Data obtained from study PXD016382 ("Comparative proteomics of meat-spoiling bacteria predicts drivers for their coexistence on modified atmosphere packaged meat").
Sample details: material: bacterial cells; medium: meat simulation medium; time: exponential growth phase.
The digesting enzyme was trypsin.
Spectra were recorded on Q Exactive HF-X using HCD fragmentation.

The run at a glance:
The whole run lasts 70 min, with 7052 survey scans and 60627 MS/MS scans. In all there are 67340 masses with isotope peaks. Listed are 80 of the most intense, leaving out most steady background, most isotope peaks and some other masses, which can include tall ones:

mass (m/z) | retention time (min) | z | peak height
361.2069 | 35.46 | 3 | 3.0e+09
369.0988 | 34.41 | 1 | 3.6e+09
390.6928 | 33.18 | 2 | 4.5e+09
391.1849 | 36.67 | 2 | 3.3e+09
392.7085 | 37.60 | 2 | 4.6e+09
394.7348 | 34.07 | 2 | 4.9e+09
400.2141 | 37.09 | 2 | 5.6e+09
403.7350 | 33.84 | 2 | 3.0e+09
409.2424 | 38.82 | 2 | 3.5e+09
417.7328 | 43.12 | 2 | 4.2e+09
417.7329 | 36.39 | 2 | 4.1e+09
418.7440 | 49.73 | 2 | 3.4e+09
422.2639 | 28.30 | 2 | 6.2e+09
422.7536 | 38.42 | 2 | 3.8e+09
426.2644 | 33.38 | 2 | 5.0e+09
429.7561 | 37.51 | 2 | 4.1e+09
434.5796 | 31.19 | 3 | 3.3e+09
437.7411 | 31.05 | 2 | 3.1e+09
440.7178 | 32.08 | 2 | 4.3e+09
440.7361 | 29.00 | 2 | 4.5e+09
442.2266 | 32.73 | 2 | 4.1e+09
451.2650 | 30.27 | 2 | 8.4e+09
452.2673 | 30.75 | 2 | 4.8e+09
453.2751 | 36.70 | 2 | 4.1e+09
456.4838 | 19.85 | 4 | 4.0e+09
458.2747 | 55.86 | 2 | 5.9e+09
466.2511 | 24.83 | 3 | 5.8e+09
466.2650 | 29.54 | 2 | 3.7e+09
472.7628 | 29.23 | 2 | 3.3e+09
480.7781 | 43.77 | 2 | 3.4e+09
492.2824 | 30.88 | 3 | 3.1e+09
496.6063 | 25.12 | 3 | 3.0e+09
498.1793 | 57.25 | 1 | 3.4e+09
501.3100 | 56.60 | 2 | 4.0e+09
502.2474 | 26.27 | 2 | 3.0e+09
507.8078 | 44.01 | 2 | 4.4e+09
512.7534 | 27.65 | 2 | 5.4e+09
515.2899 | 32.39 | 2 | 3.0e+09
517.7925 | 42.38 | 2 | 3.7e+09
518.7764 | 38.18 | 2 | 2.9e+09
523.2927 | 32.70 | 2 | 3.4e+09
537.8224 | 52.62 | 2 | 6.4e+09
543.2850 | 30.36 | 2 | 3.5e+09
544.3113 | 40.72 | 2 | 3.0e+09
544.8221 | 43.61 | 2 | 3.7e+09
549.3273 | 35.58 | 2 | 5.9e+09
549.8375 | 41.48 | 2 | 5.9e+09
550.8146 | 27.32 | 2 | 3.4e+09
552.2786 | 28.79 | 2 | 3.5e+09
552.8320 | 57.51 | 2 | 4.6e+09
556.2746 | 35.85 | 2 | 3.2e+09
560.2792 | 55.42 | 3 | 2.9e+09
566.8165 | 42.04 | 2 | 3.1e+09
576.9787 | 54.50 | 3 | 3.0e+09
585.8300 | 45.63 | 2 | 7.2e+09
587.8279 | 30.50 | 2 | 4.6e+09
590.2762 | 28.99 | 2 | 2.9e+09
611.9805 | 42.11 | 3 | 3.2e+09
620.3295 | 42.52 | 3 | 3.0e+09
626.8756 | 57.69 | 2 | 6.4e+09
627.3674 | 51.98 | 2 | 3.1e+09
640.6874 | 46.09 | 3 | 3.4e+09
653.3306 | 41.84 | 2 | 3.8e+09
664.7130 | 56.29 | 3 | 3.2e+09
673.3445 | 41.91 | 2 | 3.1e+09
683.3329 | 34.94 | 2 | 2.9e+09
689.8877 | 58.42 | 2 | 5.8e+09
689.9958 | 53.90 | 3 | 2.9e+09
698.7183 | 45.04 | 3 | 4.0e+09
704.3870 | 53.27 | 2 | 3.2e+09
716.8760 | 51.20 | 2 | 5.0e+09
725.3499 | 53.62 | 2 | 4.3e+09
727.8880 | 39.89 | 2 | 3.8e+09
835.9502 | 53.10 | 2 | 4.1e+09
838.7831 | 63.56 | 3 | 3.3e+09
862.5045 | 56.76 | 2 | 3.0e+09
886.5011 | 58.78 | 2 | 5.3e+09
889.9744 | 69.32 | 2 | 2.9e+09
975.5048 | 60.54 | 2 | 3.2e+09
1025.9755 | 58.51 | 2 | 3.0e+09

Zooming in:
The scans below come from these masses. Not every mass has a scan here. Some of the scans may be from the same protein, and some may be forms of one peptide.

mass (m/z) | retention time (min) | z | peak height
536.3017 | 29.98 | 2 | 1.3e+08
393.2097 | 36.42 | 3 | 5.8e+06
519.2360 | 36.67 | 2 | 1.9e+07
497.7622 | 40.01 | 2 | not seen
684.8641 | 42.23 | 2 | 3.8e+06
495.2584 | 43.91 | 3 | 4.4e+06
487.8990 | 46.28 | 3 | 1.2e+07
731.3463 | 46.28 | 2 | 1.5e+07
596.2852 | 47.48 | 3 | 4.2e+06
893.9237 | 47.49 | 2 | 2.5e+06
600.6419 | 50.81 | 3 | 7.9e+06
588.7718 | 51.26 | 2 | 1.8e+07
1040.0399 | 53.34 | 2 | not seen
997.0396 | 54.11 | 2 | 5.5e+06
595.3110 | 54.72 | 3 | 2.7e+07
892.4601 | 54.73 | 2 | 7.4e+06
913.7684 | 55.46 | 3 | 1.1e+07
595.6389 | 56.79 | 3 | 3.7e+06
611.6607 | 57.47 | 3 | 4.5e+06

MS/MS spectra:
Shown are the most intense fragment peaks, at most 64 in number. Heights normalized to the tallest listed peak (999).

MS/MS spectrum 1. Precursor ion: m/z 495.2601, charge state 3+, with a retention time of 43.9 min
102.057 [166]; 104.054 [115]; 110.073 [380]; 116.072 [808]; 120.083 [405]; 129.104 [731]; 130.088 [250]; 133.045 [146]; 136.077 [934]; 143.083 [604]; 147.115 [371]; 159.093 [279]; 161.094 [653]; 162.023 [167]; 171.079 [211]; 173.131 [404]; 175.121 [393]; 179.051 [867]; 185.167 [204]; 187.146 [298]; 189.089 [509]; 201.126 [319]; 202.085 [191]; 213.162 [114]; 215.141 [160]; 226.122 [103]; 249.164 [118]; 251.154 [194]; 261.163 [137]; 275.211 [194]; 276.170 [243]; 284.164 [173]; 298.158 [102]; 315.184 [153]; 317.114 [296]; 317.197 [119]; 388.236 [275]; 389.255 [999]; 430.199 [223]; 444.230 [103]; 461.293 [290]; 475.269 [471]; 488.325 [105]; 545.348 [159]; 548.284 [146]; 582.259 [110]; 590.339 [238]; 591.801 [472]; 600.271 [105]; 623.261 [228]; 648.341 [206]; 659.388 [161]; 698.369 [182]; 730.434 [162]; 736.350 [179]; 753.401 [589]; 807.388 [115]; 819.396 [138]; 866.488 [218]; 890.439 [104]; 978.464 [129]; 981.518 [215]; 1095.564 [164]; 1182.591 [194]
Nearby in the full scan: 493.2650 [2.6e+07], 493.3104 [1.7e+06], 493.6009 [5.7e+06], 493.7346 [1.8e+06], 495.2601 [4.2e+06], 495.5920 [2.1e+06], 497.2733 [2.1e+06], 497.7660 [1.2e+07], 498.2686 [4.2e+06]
Fragment assignments:
m/z 147.115: y(1)
m/z 275.211: y(2)
m/z 461.293: y(3)
m/z 590.339: y(4)
m/z 753.401: y(5)
m/z 866.488: y(6)
m/z 981.518: y(7)
m/z 1095.564: y(8)
m/z 548.284: y(8)++
m/z 1182.591: y(9)
m/z 591.801: y(9)++
m/z 648.341: y(10)++
m/z 189.089: b(2)
m/z 129.104: y(1)-H2O
m/z 130.088: y(1)-NH3
m/z 171.079: b(2)-H2O
m/z 284.164: b(3)-H2O
m/z 600.271: b(6)-H2O
m/z 161.094: a(2)
m/z 317.114: internal SND
m/z 430.199: internal LSND
m/z 444.230: internal EWK
m/z 102.057: E immonium
m/z 136.077: Y immonium
m/z 159.093: W immonium
First choice: STLSNDLYEWKK (secure, 99%)
From: Ribonucleoside-diphosphate reductase (nrdE, A0AB35FZK5)

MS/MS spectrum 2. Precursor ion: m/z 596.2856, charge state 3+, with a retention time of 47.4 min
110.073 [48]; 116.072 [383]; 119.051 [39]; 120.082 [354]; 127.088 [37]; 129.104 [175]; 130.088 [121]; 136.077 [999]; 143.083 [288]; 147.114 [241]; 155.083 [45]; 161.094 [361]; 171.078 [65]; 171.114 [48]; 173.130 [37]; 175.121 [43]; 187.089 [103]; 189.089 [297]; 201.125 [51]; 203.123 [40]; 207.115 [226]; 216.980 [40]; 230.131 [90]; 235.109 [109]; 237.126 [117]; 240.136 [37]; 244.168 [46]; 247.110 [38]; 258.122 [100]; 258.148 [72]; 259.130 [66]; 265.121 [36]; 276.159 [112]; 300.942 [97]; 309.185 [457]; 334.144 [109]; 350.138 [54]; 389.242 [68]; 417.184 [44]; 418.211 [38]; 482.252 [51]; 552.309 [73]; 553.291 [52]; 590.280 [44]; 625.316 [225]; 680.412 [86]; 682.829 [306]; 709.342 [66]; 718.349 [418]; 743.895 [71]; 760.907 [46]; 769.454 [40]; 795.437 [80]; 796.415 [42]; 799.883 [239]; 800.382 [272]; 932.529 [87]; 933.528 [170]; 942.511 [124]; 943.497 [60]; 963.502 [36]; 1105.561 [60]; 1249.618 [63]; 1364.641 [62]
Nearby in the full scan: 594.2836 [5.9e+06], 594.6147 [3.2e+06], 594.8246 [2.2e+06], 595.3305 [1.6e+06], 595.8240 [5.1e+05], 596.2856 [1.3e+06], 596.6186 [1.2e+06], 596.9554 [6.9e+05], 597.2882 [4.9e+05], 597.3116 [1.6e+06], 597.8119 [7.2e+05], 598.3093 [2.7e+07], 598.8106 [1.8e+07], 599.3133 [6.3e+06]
Fragment assignments:
m/z 147.114: y(1)
m/z 276.159: y(2)
m/z 389.242: y(3)
m/z 552.309: y(4)
m/z 680.412: y(5)
m/z 795.437: y(6)
m/z 942.511: y(7)
m/z 1105.561: y(8)
m/z 553.291: y(8)++
m/z 1249.618: y(10)
m/z 625.316: y(10)++
m/z 1364.641: y(11)
m/z 682.829: y(11)++
m/z 718.349: y(12)++
m/z 799.883: y(13)++
m/z 189.089: b(2)
m/z 129.104: y(1)-H2O
m/z 130.088: y(1)-NH3
m/z 258.148: y(2)-H2O
m/z 259.130: y(2)-NH3
m/z 709.342: y(12)-H2O++
m/z 171.078: b(2)-H2O
m/z 334.144: b(3)-H2O
m/z 161.094: a(2)
m/z 590.280: precursor-H2O+++
m/z 207.115: internal YA-CO
m/z 235.109: internal YA
m/z 237.126: internal TY-CO
m/z 247.110: internal TY-H2O
m/z 265.121: internal TY
m/z 350.138: internal YAD
m/z 120.082: F immonium
m/z 136.077: Y immonium
m/z 800.382: y(13)++ iso1
First choice: STYADGSYFDKYLEK (secure, 99%)
From: Ribonucleoside-diphosphate reductase (nrdE, A0AB35FZK5)

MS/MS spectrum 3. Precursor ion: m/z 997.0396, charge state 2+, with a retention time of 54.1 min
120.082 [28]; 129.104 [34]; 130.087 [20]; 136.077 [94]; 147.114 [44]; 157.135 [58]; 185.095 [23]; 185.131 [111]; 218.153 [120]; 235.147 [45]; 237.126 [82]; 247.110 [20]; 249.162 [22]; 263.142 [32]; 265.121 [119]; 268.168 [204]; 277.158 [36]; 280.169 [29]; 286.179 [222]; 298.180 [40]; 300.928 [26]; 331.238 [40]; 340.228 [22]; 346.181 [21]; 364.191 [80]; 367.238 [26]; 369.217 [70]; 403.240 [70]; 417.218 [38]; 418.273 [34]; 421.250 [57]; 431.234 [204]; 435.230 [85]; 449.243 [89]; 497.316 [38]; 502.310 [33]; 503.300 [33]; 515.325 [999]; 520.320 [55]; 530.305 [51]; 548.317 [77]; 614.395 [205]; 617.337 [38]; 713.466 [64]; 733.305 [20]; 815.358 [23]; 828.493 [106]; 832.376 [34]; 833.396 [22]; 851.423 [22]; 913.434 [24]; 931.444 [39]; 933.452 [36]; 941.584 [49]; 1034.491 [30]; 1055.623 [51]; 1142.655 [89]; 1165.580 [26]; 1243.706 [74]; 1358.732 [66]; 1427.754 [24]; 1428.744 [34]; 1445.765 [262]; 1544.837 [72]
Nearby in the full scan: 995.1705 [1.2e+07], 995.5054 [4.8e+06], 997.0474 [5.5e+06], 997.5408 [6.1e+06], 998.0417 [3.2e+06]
Fragment assignments:
m/z 147.114: y(1)
m/z 218.153: y(2)
m/z 331.238: y(3)
m/z 418.273: y(4)
m/z 515.325: y(5)
m/z 614.395: y(6)
m/z 713.466: y(7)
m/z 828.493: y(8)
m/z 941.584: y(9)
m/z 1055.623: y(10)
m/z 1142.655: y(11)
m/z 1243.706: y(12)
m/z 1358.732: y(13)
m/z 1445.765: y(14)
m/z 1544.837: y(15)
m/z 185.131: b(2)
m/z 286.179: b(3)
m/z 449.243: b(4)
m/z 548.317: b(5)
m/z 851.423: b(8)
m/z 1165.580: b(11)
m/z 129.104: y(1)-H2O
m/z 130.087: y(1)-NH3
m/z 497.316: y(5)-H2O
m/z 1427.754: y(14)-H2O
m/z 1428.744: y(14)-NH3
m/z 268.168: b(3)-H2O
m/z 431.234: b(4)-H2O
m/z 530.305: b(5)-H2O
m/z 617.337: b(6)-H2O
m/z 1034.491: b(10)-H2O
m/z 157.135: a(2)
m/z 421.250: a(4)
m/z 520.320: a(5)
m/z 185.095: internal PS
m/z 235.147: internal YV-CO
m/z 237.126: internal TY-CO
m/z 247.110: internal TY-H2O
m/z 263.142: internal YV
m/z 265.121: internal TY
m/z 280.169: internal PSI-H2O
m/z 298.180: internal PSI
m/z 346.181: internal TYV-H2O
m/z 364.191: internal TYV
m/z 369.217: internal PSIA
m/z 136.077: Y immonium
First choice: ALTYVSDTSNLDVVPSIAK (secure, 99%)
From: Ribonucleoside-diphosphate reductase (nrdE, A0AB35FZK5)

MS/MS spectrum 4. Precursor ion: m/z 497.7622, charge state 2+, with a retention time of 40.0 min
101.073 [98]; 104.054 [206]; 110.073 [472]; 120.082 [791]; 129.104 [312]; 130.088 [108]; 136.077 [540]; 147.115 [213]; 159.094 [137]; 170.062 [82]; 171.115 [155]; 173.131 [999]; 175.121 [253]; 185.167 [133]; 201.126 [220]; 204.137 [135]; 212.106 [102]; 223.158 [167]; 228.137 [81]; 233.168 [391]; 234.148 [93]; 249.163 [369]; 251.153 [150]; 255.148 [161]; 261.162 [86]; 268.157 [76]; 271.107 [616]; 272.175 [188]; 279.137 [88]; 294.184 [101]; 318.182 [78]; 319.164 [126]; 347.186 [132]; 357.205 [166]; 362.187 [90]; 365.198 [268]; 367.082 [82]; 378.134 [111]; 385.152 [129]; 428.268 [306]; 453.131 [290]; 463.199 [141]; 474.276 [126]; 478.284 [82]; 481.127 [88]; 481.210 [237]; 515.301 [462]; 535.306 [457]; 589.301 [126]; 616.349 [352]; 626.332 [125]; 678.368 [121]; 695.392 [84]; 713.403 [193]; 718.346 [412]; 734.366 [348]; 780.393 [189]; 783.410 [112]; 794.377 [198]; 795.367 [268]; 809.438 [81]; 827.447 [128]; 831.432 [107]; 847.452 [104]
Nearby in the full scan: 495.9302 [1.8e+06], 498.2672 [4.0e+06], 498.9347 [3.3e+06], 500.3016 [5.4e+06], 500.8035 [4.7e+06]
Fragment assignments:
m/z 147.115: y(1)
m/z 234.148: y(2)
m/z 734.366: y(6)
m/z 847.452: y(7)
m/z 261.162: b(2)
m/z 129.104: y(1)-H2O
m/z 130.088: y(1)-NH3
m/z 233.168: a(2)
m/z 120.082: F immonium
First choice: FLEEEISK (probable, 90%)
From: Ribonucleoside-diphosphate reductase (nrdE, A0AB35FZK5)
Likely co-fragmented peptide: YLEDLADR (2+, m/z 497.75): y(1) 175.121, y(4) 474.276, y(5) 589.301, y(6) 718.346, y(7) 831.432

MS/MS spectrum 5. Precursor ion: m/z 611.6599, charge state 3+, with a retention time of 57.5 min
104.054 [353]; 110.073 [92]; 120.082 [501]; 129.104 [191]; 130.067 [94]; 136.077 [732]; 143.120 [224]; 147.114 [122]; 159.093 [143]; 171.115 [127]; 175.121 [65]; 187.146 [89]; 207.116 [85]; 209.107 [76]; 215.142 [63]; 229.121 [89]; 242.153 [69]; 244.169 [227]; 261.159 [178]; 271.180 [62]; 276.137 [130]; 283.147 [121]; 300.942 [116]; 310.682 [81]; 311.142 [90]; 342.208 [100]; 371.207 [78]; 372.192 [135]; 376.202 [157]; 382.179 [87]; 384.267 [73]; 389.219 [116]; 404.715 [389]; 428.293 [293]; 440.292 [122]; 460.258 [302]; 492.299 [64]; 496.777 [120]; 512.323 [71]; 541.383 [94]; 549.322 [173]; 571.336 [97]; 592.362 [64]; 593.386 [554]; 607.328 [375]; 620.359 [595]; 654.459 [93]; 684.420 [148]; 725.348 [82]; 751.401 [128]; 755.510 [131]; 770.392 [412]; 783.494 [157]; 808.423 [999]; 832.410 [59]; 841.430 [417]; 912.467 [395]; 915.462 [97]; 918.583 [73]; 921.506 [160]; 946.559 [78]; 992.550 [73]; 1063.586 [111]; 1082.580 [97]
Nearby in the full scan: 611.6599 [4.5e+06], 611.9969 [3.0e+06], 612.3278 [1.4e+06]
Fragment assignments:
m/z 147.114: y(1)
m/z 261.159: y(2)
m/z 389.219: y(3)
m/z 460.258: y(4)
m/z 607.328: y(5)
m/z 770.392: y(6)
m/z 841.430: y(7)
m/z 912.467: y(8)
m/z 1082.580: y(10)
m/z 209.107: b(2)
m/z 492.299: b(5)
m/z 549.322: b(6)
m/z 620.359: b(7)
m/z 310.682: b(7)++
m/z 751.401: b(8)
m/z 376.202: b(8)++
m/z 808.423: b(9)
m/z 404.715: b(9)++
m/z 921.506: b(10)
m/z 992.550: b(11)
m/z 496.777: b(11)++
m/z 1063.586: b(12)
m/z 129.104: y(1)-H2O
m/z 371.207: y(3)-H2O
m/z 372.192: y(3)-NH3
m/z 592.362: a(7)
m/z 143.120: internal IG-CO
m/z 171.115: internal IG
m/z 242.153: internal AIG
m/z 283.147: internal YF-CO
m/z 311.142: internal YF
m/z 382.179: internal AYF
m/z 104.054: M immonium
m/z 110.073: H immonium
m/z 120.082: F immonium
m/z 136.077: Y immonium
First choice: HAIGLGAMGLAAYFAQNK (secure, 99%)
From: Ribonucleoside-diphosphate reductase (nrdE, A0AB35FZK5)
Likely co-fragmented peptide: GAFYVLMPVPK (2+, m/z 611.35): y(2) 244.169, b(3) 276.137, y(4) 440.292, y(5) 571.336, y(6) 684.420, y(7) 783.494, y(8) 946.559

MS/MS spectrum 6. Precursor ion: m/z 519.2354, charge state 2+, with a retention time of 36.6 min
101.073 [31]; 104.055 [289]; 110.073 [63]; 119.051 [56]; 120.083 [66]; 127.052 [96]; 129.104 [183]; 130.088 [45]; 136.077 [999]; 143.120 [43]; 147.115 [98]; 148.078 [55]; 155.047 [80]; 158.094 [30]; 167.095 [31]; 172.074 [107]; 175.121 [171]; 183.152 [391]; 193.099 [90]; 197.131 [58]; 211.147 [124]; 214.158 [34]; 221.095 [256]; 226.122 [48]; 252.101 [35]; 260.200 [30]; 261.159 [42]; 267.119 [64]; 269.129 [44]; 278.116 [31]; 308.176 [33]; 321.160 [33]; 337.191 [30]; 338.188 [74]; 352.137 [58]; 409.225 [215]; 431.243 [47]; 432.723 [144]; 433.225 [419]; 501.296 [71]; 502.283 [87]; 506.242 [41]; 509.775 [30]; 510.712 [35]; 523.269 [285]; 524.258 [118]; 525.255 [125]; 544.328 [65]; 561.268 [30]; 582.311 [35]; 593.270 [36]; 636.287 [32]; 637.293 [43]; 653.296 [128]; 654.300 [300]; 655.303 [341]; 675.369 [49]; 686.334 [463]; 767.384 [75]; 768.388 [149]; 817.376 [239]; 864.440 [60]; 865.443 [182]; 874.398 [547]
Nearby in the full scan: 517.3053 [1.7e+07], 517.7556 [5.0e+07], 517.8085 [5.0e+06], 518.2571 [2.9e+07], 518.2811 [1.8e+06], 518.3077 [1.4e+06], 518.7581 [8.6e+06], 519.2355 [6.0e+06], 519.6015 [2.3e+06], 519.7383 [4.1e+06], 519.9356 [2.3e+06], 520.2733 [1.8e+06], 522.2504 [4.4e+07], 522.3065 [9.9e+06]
Fragment assignments:
m/z 175.121: y(1)
m/z 338.188: y(2)
m/z 409.225: y(3)
m/z 523.269: y(4)
m/z 686.334: y(5)
m/z 817.376: y(6)
m/z 874.398: y(7)
m/z 221.095: b(2)
m/z 352.137: b(3)
m/z 158.094: y(1)-NH3
m/z 321.160: y(2)-NH3
m/z 506.242: y(4)-NH3
m/z 193.099: a(2)
m/z 278.116: internal YN
m/z 104.055: M immonium
m/z 136.077: Y immonium
First choice: YGMYNAYR (secure, 99%)
From: Ribonucleoside-diphosphate reductase (nrdE, A0AB35FZK5)

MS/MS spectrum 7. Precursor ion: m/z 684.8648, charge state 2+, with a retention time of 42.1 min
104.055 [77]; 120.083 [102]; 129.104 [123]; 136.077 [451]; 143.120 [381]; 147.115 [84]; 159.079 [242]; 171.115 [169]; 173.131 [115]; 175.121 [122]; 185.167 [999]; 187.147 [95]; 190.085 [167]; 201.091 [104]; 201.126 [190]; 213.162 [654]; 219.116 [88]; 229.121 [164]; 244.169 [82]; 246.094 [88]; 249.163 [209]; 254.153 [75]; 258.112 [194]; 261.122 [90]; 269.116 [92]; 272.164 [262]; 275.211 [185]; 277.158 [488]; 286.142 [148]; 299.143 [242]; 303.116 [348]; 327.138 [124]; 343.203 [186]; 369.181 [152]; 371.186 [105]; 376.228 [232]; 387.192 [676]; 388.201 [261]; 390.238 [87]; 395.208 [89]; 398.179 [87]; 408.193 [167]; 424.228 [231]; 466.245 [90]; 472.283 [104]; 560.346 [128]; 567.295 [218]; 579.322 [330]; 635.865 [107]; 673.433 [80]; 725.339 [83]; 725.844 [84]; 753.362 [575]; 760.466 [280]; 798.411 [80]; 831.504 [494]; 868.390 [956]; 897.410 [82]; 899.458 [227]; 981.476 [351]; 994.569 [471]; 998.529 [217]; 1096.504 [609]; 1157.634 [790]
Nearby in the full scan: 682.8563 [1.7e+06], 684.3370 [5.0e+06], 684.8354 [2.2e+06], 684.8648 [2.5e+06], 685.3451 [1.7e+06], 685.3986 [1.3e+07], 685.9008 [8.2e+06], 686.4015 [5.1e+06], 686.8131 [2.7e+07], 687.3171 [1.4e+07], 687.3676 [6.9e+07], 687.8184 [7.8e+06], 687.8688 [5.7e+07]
Fragment assignments:
m/z 147.115: y(1)
m/z 798.411: y(8)
m/z 899.458: y(9)
m/z 998.529: y(10)
m/z 201.091: b(2)
m/z 258.112: b(3)
m/z 129.104: y(1)-H2O
m/z 201.126: y(2)-NH3
m/z 120.083: F immonium
First choice: AEGIVTSASSFTAK (probable, 90%)
From: Glycoside-pentoside-hexuronide (GPH):cation symporter (KII88_00380, A0AB35FX39)
Likely co-fragmented peptide: TGIDIDGETAGYR (2+, m/z 684.33): b(2) 159.079, y(1) 175.121, b(3) 272.164, b(4) 387.192, y(3) 395.208, y(4) 466.245, y(5) 567.295, y(7) 753.362, y(8) 868.390, y(9) 981.476, y(10) 1096.504

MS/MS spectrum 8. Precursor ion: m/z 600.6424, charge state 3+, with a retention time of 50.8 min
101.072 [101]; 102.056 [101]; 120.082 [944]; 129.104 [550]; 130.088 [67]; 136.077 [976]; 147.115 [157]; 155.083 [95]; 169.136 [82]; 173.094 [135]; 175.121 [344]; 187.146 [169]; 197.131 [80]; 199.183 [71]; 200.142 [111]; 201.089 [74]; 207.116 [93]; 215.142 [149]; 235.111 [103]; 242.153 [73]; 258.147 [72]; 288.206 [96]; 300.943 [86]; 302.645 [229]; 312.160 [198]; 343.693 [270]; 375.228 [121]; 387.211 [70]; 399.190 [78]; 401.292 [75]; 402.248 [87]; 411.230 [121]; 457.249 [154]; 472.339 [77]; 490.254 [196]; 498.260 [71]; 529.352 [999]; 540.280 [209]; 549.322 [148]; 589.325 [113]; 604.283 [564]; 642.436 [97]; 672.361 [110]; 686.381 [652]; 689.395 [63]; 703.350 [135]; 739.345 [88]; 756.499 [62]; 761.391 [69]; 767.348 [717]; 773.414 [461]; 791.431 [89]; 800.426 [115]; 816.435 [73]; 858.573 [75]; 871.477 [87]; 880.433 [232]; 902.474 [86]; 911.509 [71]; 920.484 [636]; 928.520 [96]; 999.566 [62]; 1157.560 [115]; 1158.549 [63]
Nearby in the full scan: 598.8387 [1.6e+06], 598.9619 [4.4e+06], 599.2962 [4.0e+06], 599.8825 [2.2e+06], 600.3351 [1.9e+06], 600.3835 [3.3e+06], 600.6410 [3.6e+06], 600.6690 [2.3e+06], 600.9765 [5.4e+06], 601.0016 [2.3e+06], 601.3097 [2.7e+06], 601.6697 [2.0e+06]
Fragment assignments:
m/z 147.115: y(1)
m/z 375.228: y(3)
m/z 490.254: y(4)
m/z 589.325: y(5)
m/z 686.381: y(6)
m/z 343.693: y(6)++
m/z 773.414: y(7)
m/z 387.211: y(7)++
m/z 920.484: y(8)
m/z 457.249: b(4)
m/z 604.283: b(5)
m/z 302.645: b(5)++
m/z 767.348: b(6)
m/z 880.433: b(7)
m/z 129.104: y(1)-H2O
m/z 130.088: y(1)-NH3
m/z 258.147: y(2)-H2O
m/z 902.474: y(8)-H2O
m/z 540.280: b(5)-CH4SO
m/z 703.350: b(6)-CH4SO
m/z 816.435: b(7)-CH4SO
m/z 169.136: internal PV-CO
m/z 197.131: internal PV
m/z 207.116: internal FS-CO
m/z 235.111: internal FS
m/z 312.160: internal PVD
m/z 399.190: internal SPVD
m/z 411.230: internal PVDV
m/z 102.056: E immonium
m/z 120.082: F immonium
m/z 136.077: Y immonium
First choice: KNDVM(+15.99)YLFSPVDVEK (secure, 99%)
From: Ribonucleoside-diphosphate reductase (nrdE, A0AB35FZK5)

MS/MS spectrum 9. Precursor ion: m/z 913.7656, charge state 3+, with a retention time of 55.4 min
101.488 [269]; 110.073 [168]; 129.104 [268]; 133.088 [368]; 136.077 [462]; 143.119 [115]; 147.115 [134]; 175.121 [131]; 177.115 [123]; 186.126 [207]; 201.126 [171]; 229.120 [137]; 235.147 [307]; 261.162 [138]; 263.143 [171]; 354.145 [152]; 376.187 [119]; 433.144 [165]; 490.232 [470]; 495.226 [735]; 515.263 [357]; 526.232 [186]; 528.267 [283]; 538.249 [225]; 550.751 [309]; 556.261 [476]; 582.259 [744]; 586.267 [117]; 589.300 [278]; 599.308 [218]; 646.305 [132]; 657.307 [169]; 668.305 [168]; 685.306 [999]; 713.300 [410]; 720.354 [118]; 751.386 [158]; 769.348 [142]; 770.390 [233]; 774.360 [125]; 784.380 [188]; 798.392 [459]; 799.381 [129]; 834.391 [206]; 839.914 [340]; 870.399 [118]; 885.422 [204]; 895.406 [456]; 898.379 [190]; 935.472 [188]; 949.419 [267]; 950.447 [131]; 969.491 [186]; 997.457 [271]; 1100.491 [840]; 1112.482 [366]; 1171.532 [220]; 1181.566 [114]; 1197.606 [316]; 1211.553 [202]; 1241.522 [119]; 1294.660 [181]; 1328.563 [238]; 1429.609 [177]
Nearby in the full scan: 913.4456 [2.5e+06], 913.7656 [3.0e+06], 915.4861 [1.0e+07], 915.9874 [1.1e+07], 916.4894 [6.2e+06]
Fragment assignments:
m/z 147.115: y(1)
m/z 376.187: y(3)
m/z 490.232: y(4)
m/z 589.300: y(5)
m/z 720.354: y(6)
m/z 834.391: y(7)
m/z 949.419: y(8)
m/z 1112.482: y(9)
m/z 1241.522: y(10)
m/z 1328.563: y(11)
m/z 1429.609: y(12)
m/z 263.143: b(2)
m/z 969.491: b(8)
m/z 1197.606: b(10)
m/z 599.308: b(10)++
m/z 129.104: y(1)-H2O
m/z 235.147: a(2)
m/z 136.077: Y immonium
First choice: VYGKPFNYIDITSEYDNMVNNDK (probable, 90%)
From: Ribonucleoside-diphosphate reductase (nrdE, A0AB35FZK5)

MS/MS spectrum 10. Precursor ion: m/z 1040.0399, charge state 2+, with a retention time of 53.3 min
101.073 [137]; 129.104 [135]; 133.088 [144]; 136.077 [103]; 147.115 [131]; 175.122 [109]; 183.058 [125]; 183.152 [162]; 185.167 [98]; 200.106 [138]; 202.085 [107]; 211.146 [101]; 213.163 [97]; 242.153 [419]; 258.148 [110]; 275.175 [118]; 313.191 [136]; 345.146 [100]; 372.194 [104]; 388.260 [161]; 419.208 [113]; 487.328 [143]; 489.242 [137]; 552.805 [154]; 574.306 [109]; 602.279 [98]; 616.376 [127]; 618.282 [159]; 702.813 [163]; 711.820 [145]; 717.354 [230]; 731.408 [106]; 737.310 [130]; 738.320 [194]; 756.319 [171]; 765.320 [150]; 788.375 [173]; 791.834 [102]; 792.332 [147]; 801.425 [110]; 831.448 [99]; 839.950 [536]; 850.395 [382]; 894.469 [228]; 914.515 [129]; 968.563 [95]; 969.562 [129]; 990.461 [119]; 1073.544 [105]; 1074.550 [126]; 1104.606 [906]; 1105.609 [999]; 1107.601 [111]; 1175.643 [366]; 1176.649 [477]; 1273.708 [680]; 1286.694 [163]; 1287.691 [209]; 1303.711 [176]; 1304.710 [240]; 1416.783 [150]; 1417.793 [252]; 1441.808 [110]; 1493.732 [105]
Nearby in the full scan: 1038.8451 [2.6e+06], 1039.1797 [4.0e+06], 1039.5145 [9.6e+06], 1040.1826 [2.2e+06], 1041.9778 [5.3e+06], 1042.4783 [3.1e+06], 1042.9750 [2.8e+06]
Fragment assignments:
m/z 175.122: y(1)
m/z 574.306: y(5)
m/z 801.425: y(7)
m/z 914.515: y(8)
m/z 1176.649: y(10)
m/z 1273.708: y(11)
m/z 242.153: b(2)
m/z 788.375: b(7)-H2O
m/z 101.073: Q immonium
m/z 136.077: Y immonium
First choice: LQQESGYPYVINIDVANR (probable, 90%)
From: Ribonucleoside-diphosphate reductase (nrdE, A0AB35FZK5)

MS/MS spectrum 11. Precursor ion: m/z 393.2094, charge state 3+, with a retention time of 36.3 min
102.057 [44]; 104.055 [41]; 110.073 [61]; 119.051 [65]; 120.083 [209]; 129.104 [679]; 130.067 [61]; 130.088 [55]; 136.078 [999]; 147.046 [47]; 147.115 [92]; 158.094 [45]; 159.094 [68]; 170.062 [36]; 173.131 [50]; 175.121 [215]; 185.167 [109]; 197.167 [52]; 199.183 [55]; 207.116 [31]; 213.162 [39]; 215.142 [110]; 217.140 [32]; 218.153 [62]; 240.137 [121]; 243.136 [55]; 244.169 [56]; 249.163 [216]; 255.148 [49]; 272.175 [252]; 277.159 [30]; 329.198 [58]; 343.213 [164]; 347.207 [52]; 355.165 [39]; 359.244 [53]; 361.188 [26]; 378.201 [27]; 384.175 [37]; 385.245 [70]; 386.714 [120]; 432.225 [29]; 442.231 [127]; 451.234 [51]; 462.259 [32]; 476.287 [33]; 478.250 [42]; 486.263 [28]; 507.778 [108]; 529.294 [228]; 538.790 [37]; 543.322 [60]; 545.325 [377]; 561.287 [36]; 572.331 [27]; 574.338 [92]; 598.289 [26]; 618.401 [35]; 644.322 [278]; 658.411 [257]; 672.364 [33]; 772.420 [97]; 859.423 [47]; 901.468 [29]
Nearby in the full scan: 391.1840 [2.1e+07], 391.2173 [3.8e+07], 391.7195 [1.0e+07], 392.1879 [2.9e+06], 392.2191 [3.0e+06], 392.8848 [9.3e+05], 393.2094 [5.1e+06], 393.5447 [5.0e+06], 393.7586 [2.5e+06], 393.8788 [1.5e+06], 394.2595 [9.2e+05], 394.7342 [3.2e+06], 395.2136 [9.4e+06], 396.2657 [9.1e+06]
Fragment assignments:
m/z 175.121: y(1)
m/z 272.175: y(2)
m/z 343.213: y(3)
m/z 529.294: y(4)
m/z 644.322: y(5)
m/z 772.420: y(6)
m/z 386.714: y(6)++
m/z 901.468: y(7)
m/z 451.234: y(7)++
m/z 507.778: y(8)++
m/z 277.159: b(2)
m/z 158.094: y(1)-NH3
m/z 255.148: y(2)-NH3
m/z 442.231: y(7)-H2O++
m/z 249.163: a(2)
m/z 215.142: internal LE-CO
m/z 243.136: internal LE
m/z 486.263: internal LEKD
m/z 102.057: E immonium
m/z 136.078: Y immonium
m/z 159.094: W immonium
First choice: YLEKDWAPR (secure, 99%)
From: Ribonucleoside-diphosphate reductase (nrdE, A0AB35FZK5)

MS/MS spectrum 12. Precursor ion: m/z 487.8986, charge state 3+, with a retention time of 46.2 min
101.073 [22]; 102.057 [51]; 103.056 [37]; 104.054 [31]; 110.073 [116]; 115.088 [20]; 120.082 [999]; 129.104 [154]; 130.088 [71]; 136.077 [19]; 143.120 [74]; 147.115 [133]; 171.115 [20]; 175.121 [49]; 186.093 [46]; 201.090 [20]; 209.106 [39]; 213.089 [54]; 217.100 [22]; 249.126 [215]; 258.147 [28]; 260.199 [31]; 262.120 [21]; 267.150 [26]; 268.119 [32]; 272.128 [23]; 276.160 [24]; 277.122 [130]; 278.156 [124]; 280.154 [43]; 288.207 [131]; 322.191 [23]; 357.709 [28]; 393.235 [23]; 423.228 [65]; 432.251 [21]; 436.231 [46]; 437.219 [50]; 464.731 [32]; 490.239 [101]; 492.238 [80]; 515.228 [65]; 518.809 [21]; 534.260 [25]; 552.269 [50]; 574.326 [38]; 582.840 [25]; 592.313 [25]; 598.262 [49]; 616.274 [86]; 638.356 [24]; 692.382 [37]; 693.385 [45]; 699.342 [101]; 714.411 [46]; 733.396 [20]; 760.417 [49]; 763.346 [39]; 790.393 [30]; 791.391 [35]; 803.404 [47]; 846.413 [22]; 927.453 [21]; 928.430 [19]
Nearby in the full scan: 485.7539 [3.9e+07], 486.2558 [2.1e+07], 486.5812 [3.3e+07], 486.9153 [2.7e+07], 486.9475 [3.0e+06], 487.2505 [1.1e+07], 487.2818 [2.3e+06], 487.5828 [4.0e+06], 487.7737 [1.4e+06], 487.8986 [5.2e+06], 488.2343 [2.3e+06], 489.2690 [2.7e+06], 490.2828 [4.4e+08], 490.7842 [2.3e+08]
Fragment assignments:
m/z 147.115: y(1)
m/z 276.160: y(2)
m/z 423.228: y(3)
m/z 552.269: y(4)
m/z 699.342: y(5)
m/z 846.413: y(6)
m/z 515.228: b(4)
m/z 616.274: b(5)
m/z 763.346: b(6)
m/z 129.104: y(1)-H2O
m/z 130.088: y(1)-NH3
m/z 258.147: y(2)-H2O
m/z 534.260: y(4)-H2O
m/z 598.262: b(5)-H2O
m/z 102.057: a(1)
m/z 249.126: internal TF
m/z 277.122: internal FE
m/z 120.082: F immonium
First choice: ERNDTFFEFEK (secure, 99%)
From: Ribonucleoside-diphosphate reductase (nrdE, A0AB35FZK5)

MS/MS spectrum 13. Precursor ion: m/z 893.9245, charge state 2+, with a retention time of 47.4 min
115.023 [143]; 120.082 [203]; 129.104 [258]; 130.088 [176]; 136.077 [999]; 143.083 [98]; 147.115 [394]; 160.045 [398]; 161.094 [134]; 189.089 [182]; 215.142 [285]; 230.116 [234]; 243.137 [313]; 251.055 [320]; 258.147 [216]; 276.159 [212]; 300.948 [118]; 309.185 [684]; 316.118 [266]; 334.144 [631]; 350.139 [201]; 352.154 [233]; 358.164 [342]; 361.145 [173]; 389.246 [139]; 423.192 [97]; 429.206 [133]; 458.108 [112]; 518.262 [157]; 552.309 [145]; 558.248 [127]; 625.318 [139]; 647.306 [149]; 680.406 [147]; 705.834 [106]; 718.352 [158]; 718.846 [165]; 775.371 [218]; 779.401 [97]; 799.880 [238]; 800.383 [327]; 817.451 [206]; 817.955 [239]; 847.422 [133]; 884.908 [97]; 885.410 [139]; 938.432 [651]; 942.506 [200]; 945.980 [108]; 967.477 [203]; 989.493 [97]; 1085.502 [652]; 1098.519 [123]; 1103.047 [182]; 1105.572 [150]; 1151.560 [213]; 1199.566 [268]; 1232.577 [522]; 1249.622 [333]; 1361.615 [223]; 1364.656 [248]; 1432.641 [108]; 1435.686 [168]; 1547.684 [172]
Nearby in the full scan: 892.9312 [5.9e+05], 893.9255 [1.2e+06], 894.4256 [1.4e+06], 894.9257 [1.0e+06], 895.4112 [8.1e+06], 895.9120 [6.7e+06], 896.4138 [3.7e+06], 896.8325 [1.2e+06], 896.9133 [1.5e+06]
The same neutral mass as scan 2, at another charge and at about the same time. Recurring here: that scan's y(5), y(7), y(8), y(10), y(10)++, y(11), y(12)++ and y(13)++.
Fragment assignments:
m/z 147.115: y(1)
m/z 276.159: y(2)
m/z 389.246: y(3)
m/z 552.309: y(4)
m/z 680.406: y(5)
m/z 942.506: y(7)
m/z 1105.572: y(8)
m/z 1249.622: y(10)
m/z 625.318: y(10)++
m/z 1364.656: y(11)
m/z 1435.686: y(12)
m/z 718.352: y(12)++
m/z 799.880: y(13)++
m/z 189.089: b(2)
m/z 352.154: b(3)
m/z 423.192: b(4)
m/z 129.104: y(1)-H2O
m/z 130.088: y(1)-NH3
m/z 258.147: y(2)-H2O
m/z 334.144: b(3)-H2O
m/z 161.094: a(2)
m/z 884.908: precursor-H2O++
m/z 885.410: precursor-NH3++
m/z 215.142: internal LE-CO
m/z 243.137: internal LE
m/z 350.139: internal YAD
m/z 120.082: F immonium
m/z 136.077: Y immonium
m/z 800.383: y(13)++ iso1
First choice: STYADGSYFDKYLEK (secure, 99%)
From: Ribonucleoside-diphosphate reductase (nrdE, A0AB35FZK5)

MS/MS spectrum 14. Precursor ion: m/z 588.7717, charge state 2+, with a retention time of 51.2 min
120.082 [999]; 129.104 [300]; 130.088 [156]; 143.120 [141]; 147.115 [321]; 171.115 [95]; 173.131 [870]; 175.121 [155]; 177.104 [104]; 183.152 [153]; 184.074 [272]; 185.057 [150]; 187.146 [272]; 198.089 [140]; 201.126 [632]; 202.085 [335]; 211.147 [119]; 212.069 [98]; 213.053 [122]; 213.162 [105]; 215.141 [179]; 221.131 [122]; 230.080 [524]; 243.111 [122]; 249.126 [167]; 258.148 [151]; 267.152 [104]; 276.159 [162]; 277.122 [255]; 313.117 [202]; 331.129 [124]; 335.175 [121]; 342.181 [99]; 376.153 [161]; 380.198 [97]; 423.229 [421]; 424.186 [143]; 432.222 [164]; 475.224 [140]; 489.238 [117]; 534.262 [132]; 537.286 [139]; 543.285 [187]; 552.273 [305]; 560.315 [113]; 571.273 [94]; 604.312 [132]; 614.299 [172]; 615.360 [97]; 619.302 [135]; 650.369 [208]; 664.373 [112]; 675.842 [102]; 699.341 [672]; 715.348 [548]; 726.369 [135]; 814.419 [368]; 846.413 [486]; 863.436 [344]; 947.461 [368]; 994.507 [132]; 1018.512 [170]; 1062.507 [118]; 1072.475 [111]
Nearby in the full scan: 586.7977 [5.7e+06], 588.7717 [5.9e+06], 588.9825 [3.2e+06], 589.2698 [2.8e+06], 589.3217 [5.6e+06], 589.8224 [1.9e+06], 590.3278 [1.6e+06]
Relative to scan 12, this peptide measures about 285.15 Da lighter. Recurring here: scan 12's y(1), y(2), y(3), y(4), y(5) and y(6). Shifted by that mass: scan 12's b(4) to 230.080 (b(2) here), b(5) to 331.129 (b(3) here).
Fragment assignments:
m/z 147.115: y(1)
m/z 276.159: y(2)
m/z 423.229: y(3)
m/z 552.273: y(4)
m/z 699.341: y(5)
m/z 846.413: y(6)
m/z 947.461: y(7)
m/z 230.080: b(2)
m/z 331.129: b(3)
m/z 129.104: y(1)-H2O
m/z 130.088: y(1)-NH3
m/z 258.148: y(2)-H2O
m/z 534.262: y(4)-H2O
m/z 212.069: b(2)-H2O
m/z 213.053: b(2)-NH3
m/z 313.117: b(3)-H2O
m/z 202.085: a(2)
m/z 120.082: F immonium
First choice: NDTFFEFEK (secure, 99%)
From: Ribonucleoside-diphosphate reductase (nrdE, A0AB35FZK5)
Likely co-fragmented peptide: GTGFVTYFER (2+, m/z 588.80): y(1) 175.121, y(4) 614.299, y(5) 715.348, y(6) 814.419, y(8) 1018.512

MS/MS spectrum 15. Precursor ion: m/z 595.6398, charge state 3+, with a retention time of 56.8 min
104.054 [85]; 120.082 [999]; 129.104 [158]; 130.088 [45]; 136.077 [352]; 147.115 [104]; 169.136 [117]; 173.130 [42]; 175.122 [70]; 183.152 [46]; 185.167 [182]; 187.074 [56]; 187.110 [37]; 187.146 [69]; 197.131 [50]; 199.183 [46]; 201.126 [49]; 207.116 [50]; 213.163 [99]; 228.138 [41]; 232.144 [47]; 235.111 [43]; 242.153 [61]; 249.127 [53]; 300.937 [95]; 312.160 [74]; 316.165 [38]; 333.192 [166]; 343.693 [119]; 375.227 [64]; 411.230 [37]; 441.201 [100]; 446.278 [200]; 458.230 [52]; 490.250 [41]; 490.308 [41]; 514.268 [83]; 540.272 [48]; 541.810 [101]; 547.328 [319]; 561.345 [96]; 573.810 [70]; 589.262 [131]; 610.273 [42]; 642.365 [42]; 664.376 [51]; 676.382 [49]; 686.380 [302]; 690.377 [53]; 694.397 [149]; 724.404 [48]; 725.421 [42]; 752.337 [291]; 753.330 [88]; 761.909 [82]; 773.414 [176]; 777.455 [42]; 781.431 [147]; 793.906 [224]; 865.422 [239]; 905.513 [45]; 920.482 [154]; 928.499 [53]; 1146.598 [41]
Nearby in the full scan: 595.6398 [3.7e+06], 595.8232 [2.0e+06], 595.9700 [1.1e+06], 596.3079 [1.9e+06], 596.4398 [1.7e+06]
Relative to scan 8, this peptide measures about 15.01 Da lighter. Shared peaks include scan 8's y(1), y(3), y(6), y(6)++, y(7) and y(8). Shifted by that mass: that scan's b(6) to 752.337, b(7) to 865.422.
Fragment assignments:
m/z 147.115: y(1)
m/z 375.227: y(3)
m/z 686.380: y(6)
m/z 343.693: y(6)++
m/z 773.414: y(7)
m/z 920.482: y(8)
m/z 458.230: b(4)
m/z 752.337: b(6)
m/z 865.422: b(7)
m/z 129.104: y(1)-H2O
m/z 130.088: y(1)-NH3
m/z 441.201: b(4)-NH3
m/z 169.136: internal PV-CO
m/z 197.131: internal PV
m/z 207.116: internal FS-CO
m/z 235.111: internal FS
m/z 312.160: internal PVD
m/z 411.230: internal PVDV
m/z 540.272: internal PVDVE
m/z 104.054: M immonium
m/z 120.082: F immonium
m/z 136.077: Y immonium
First choice: KN(+0.98)DVMYLFSPVDVEK (probable, 95%)
From: Ribonucleoside-diphosphate reductase (nrdE, A0AB35FZK5)

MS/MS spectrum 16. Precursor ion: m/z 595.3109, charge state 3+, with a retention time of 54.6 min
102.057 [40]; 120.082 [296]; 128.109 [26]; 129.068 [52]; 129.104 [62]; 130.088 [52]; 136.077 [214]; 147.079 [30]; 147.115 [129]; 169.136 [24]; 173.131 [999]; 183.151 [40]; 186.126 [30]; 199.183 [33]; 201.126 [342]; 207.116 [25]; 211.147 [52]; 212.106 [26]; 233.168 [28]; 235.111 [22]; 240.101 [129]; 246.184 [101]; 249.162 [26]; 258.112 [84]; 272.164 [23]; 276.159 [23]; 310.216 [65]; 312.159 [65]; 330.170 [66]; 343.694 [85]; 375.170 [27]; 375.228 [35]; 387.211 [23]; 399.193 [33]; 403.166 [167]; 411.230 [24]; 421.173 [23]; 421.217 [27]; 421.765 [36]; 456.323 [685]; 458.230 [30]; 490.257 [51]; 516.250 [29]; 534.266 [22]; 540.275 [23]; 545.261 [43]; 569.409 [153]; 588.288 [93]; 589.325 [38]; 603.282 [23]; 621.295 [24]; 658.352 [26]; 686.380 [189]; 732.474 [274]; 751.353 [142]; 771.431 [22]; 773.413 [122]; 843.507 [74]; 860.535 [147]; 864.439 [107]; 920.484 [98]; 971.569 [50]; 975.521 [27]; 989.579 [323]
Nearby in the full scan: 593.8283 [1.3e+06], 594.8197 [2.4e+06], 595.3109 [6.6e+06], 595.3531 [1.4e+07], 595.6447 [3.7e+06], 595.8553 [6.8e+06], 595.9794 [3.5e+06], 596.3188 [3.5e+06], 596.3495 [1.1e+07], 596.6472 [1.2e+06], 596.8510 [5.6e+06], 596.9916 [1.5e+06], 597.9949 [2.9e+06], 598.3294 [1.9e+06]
Relative to scan 15, this peptide measures about 0.99 Da lighter. The peaks in common include scan 15's y(1), y(3), y(6), y(6)++, y(7) and y(8). Shifted by that mass: scan 15's b(6) to 751.353, b(7) to 864.439.
Fragment assignments:
m/z 147.115: y(1)
m/z 276.159: y(2)
m/z 375.228: y(3)
m/z 490.257: y(4)
m/z 589.325: y(5)
m/z 686.380: y(6)
m/z 343.694: y(6)++
m/z 773.413: y(7)
m/z 387.211: y(7)++
m/z 920.484: y(8)
m/z 588.288: b(5)
m/z 751.353: b(6)
m/z 864.439: b(7)
m/z 129.104: y(1)-H2O
m/z 130.088: y(1)-NH3
m/z 312.159: internal PVD
m/z 399.193: internal SPVD
m/z 411.230: internal PVDV
m/z 540.275: internal PVDVE
m/z 102.057: E immonium
m/z 120.082: F immonium
m/z 136.077: Y immonium
First choice: KNDVMYLFSPVDVEK (secure, 99%)
From: Ribonucleoside-diphosphate reductase (nrdE, A0AB35FZK5)
Likely co-fragmented peptide: SIEQYLPIVK (2+, m/z 595.35): b(2) 201.126, y(2) 246.184, b(3) 330.170, y(4) 456.323, b(4) 458.230, y(5) 569.409, b(5) 621.295, y(6) 732.474, y(7) 860.535, y(8) 989.579

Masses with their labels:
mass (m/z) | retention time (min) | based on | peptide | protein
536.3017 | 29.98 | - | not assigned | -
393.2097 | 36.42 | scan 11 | YLEKDWAPR | nrdE
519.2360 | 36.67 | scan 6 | YGMYNAYR | nrdE
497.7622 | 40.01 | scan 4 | FLEEEISK | nrdE
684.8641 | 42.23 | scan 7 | AEGIVTSASSFTAK | Glycoside-pentoside-hexuronide (GPH):cation symporter (A0AB35FX39)
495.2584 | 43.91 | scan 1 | STLSNDLYEWKK | nrdE
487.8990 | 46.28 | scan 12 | ERNDTFFEFEK | nrdE
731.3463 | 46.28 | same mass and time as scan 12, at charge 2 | ERNDTFFEFEK | nrdE
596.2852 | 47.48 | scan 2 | STYADGSYFDKYLEK | nrdE
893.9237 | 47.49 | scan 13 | STYADGSYFDKYLEK | nrdE
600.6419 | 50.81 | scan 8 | KNDVM(+15.99)YLFSPVDVEK | nrdE
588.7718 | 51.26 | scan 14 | NDTFFEFEK | nrdE
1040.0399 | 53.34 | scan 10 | LQQESGYPYVINIDVANR | nrdE
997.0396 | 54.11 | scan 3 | ALTYVSDTSNLDVVPSIAK | nrdE
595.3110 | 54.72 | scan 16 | KNDVMYLFSPVDVEK | nrdE
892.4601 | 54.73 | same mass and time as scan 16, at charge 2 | KNDVMYLFSPVDVEK | nrdE
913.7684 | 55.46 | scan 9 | VYGKPFNYIDITSEYDNMVNNDK | nrdE
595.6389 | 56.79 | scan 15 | KN(+0.98)DVMYLFSPVDVEK | nrdE
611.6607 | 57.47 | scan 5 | HAIGLGAMGLAAYFAQNK | nrdE

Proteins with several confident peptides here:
- Scans 1, 2, 3, 4, 5, 6, 8, 9, 10, 11, 12, 13, 14, 15 and 16: 12 peptides of Ribonucleoside-diphosphate reductase (nrdE, A0AB35FZK5). These scans cover residues 298-335, 345-370, 437-455, 461-478, 511-541, 570-577 and 663-674 of its 723 residues.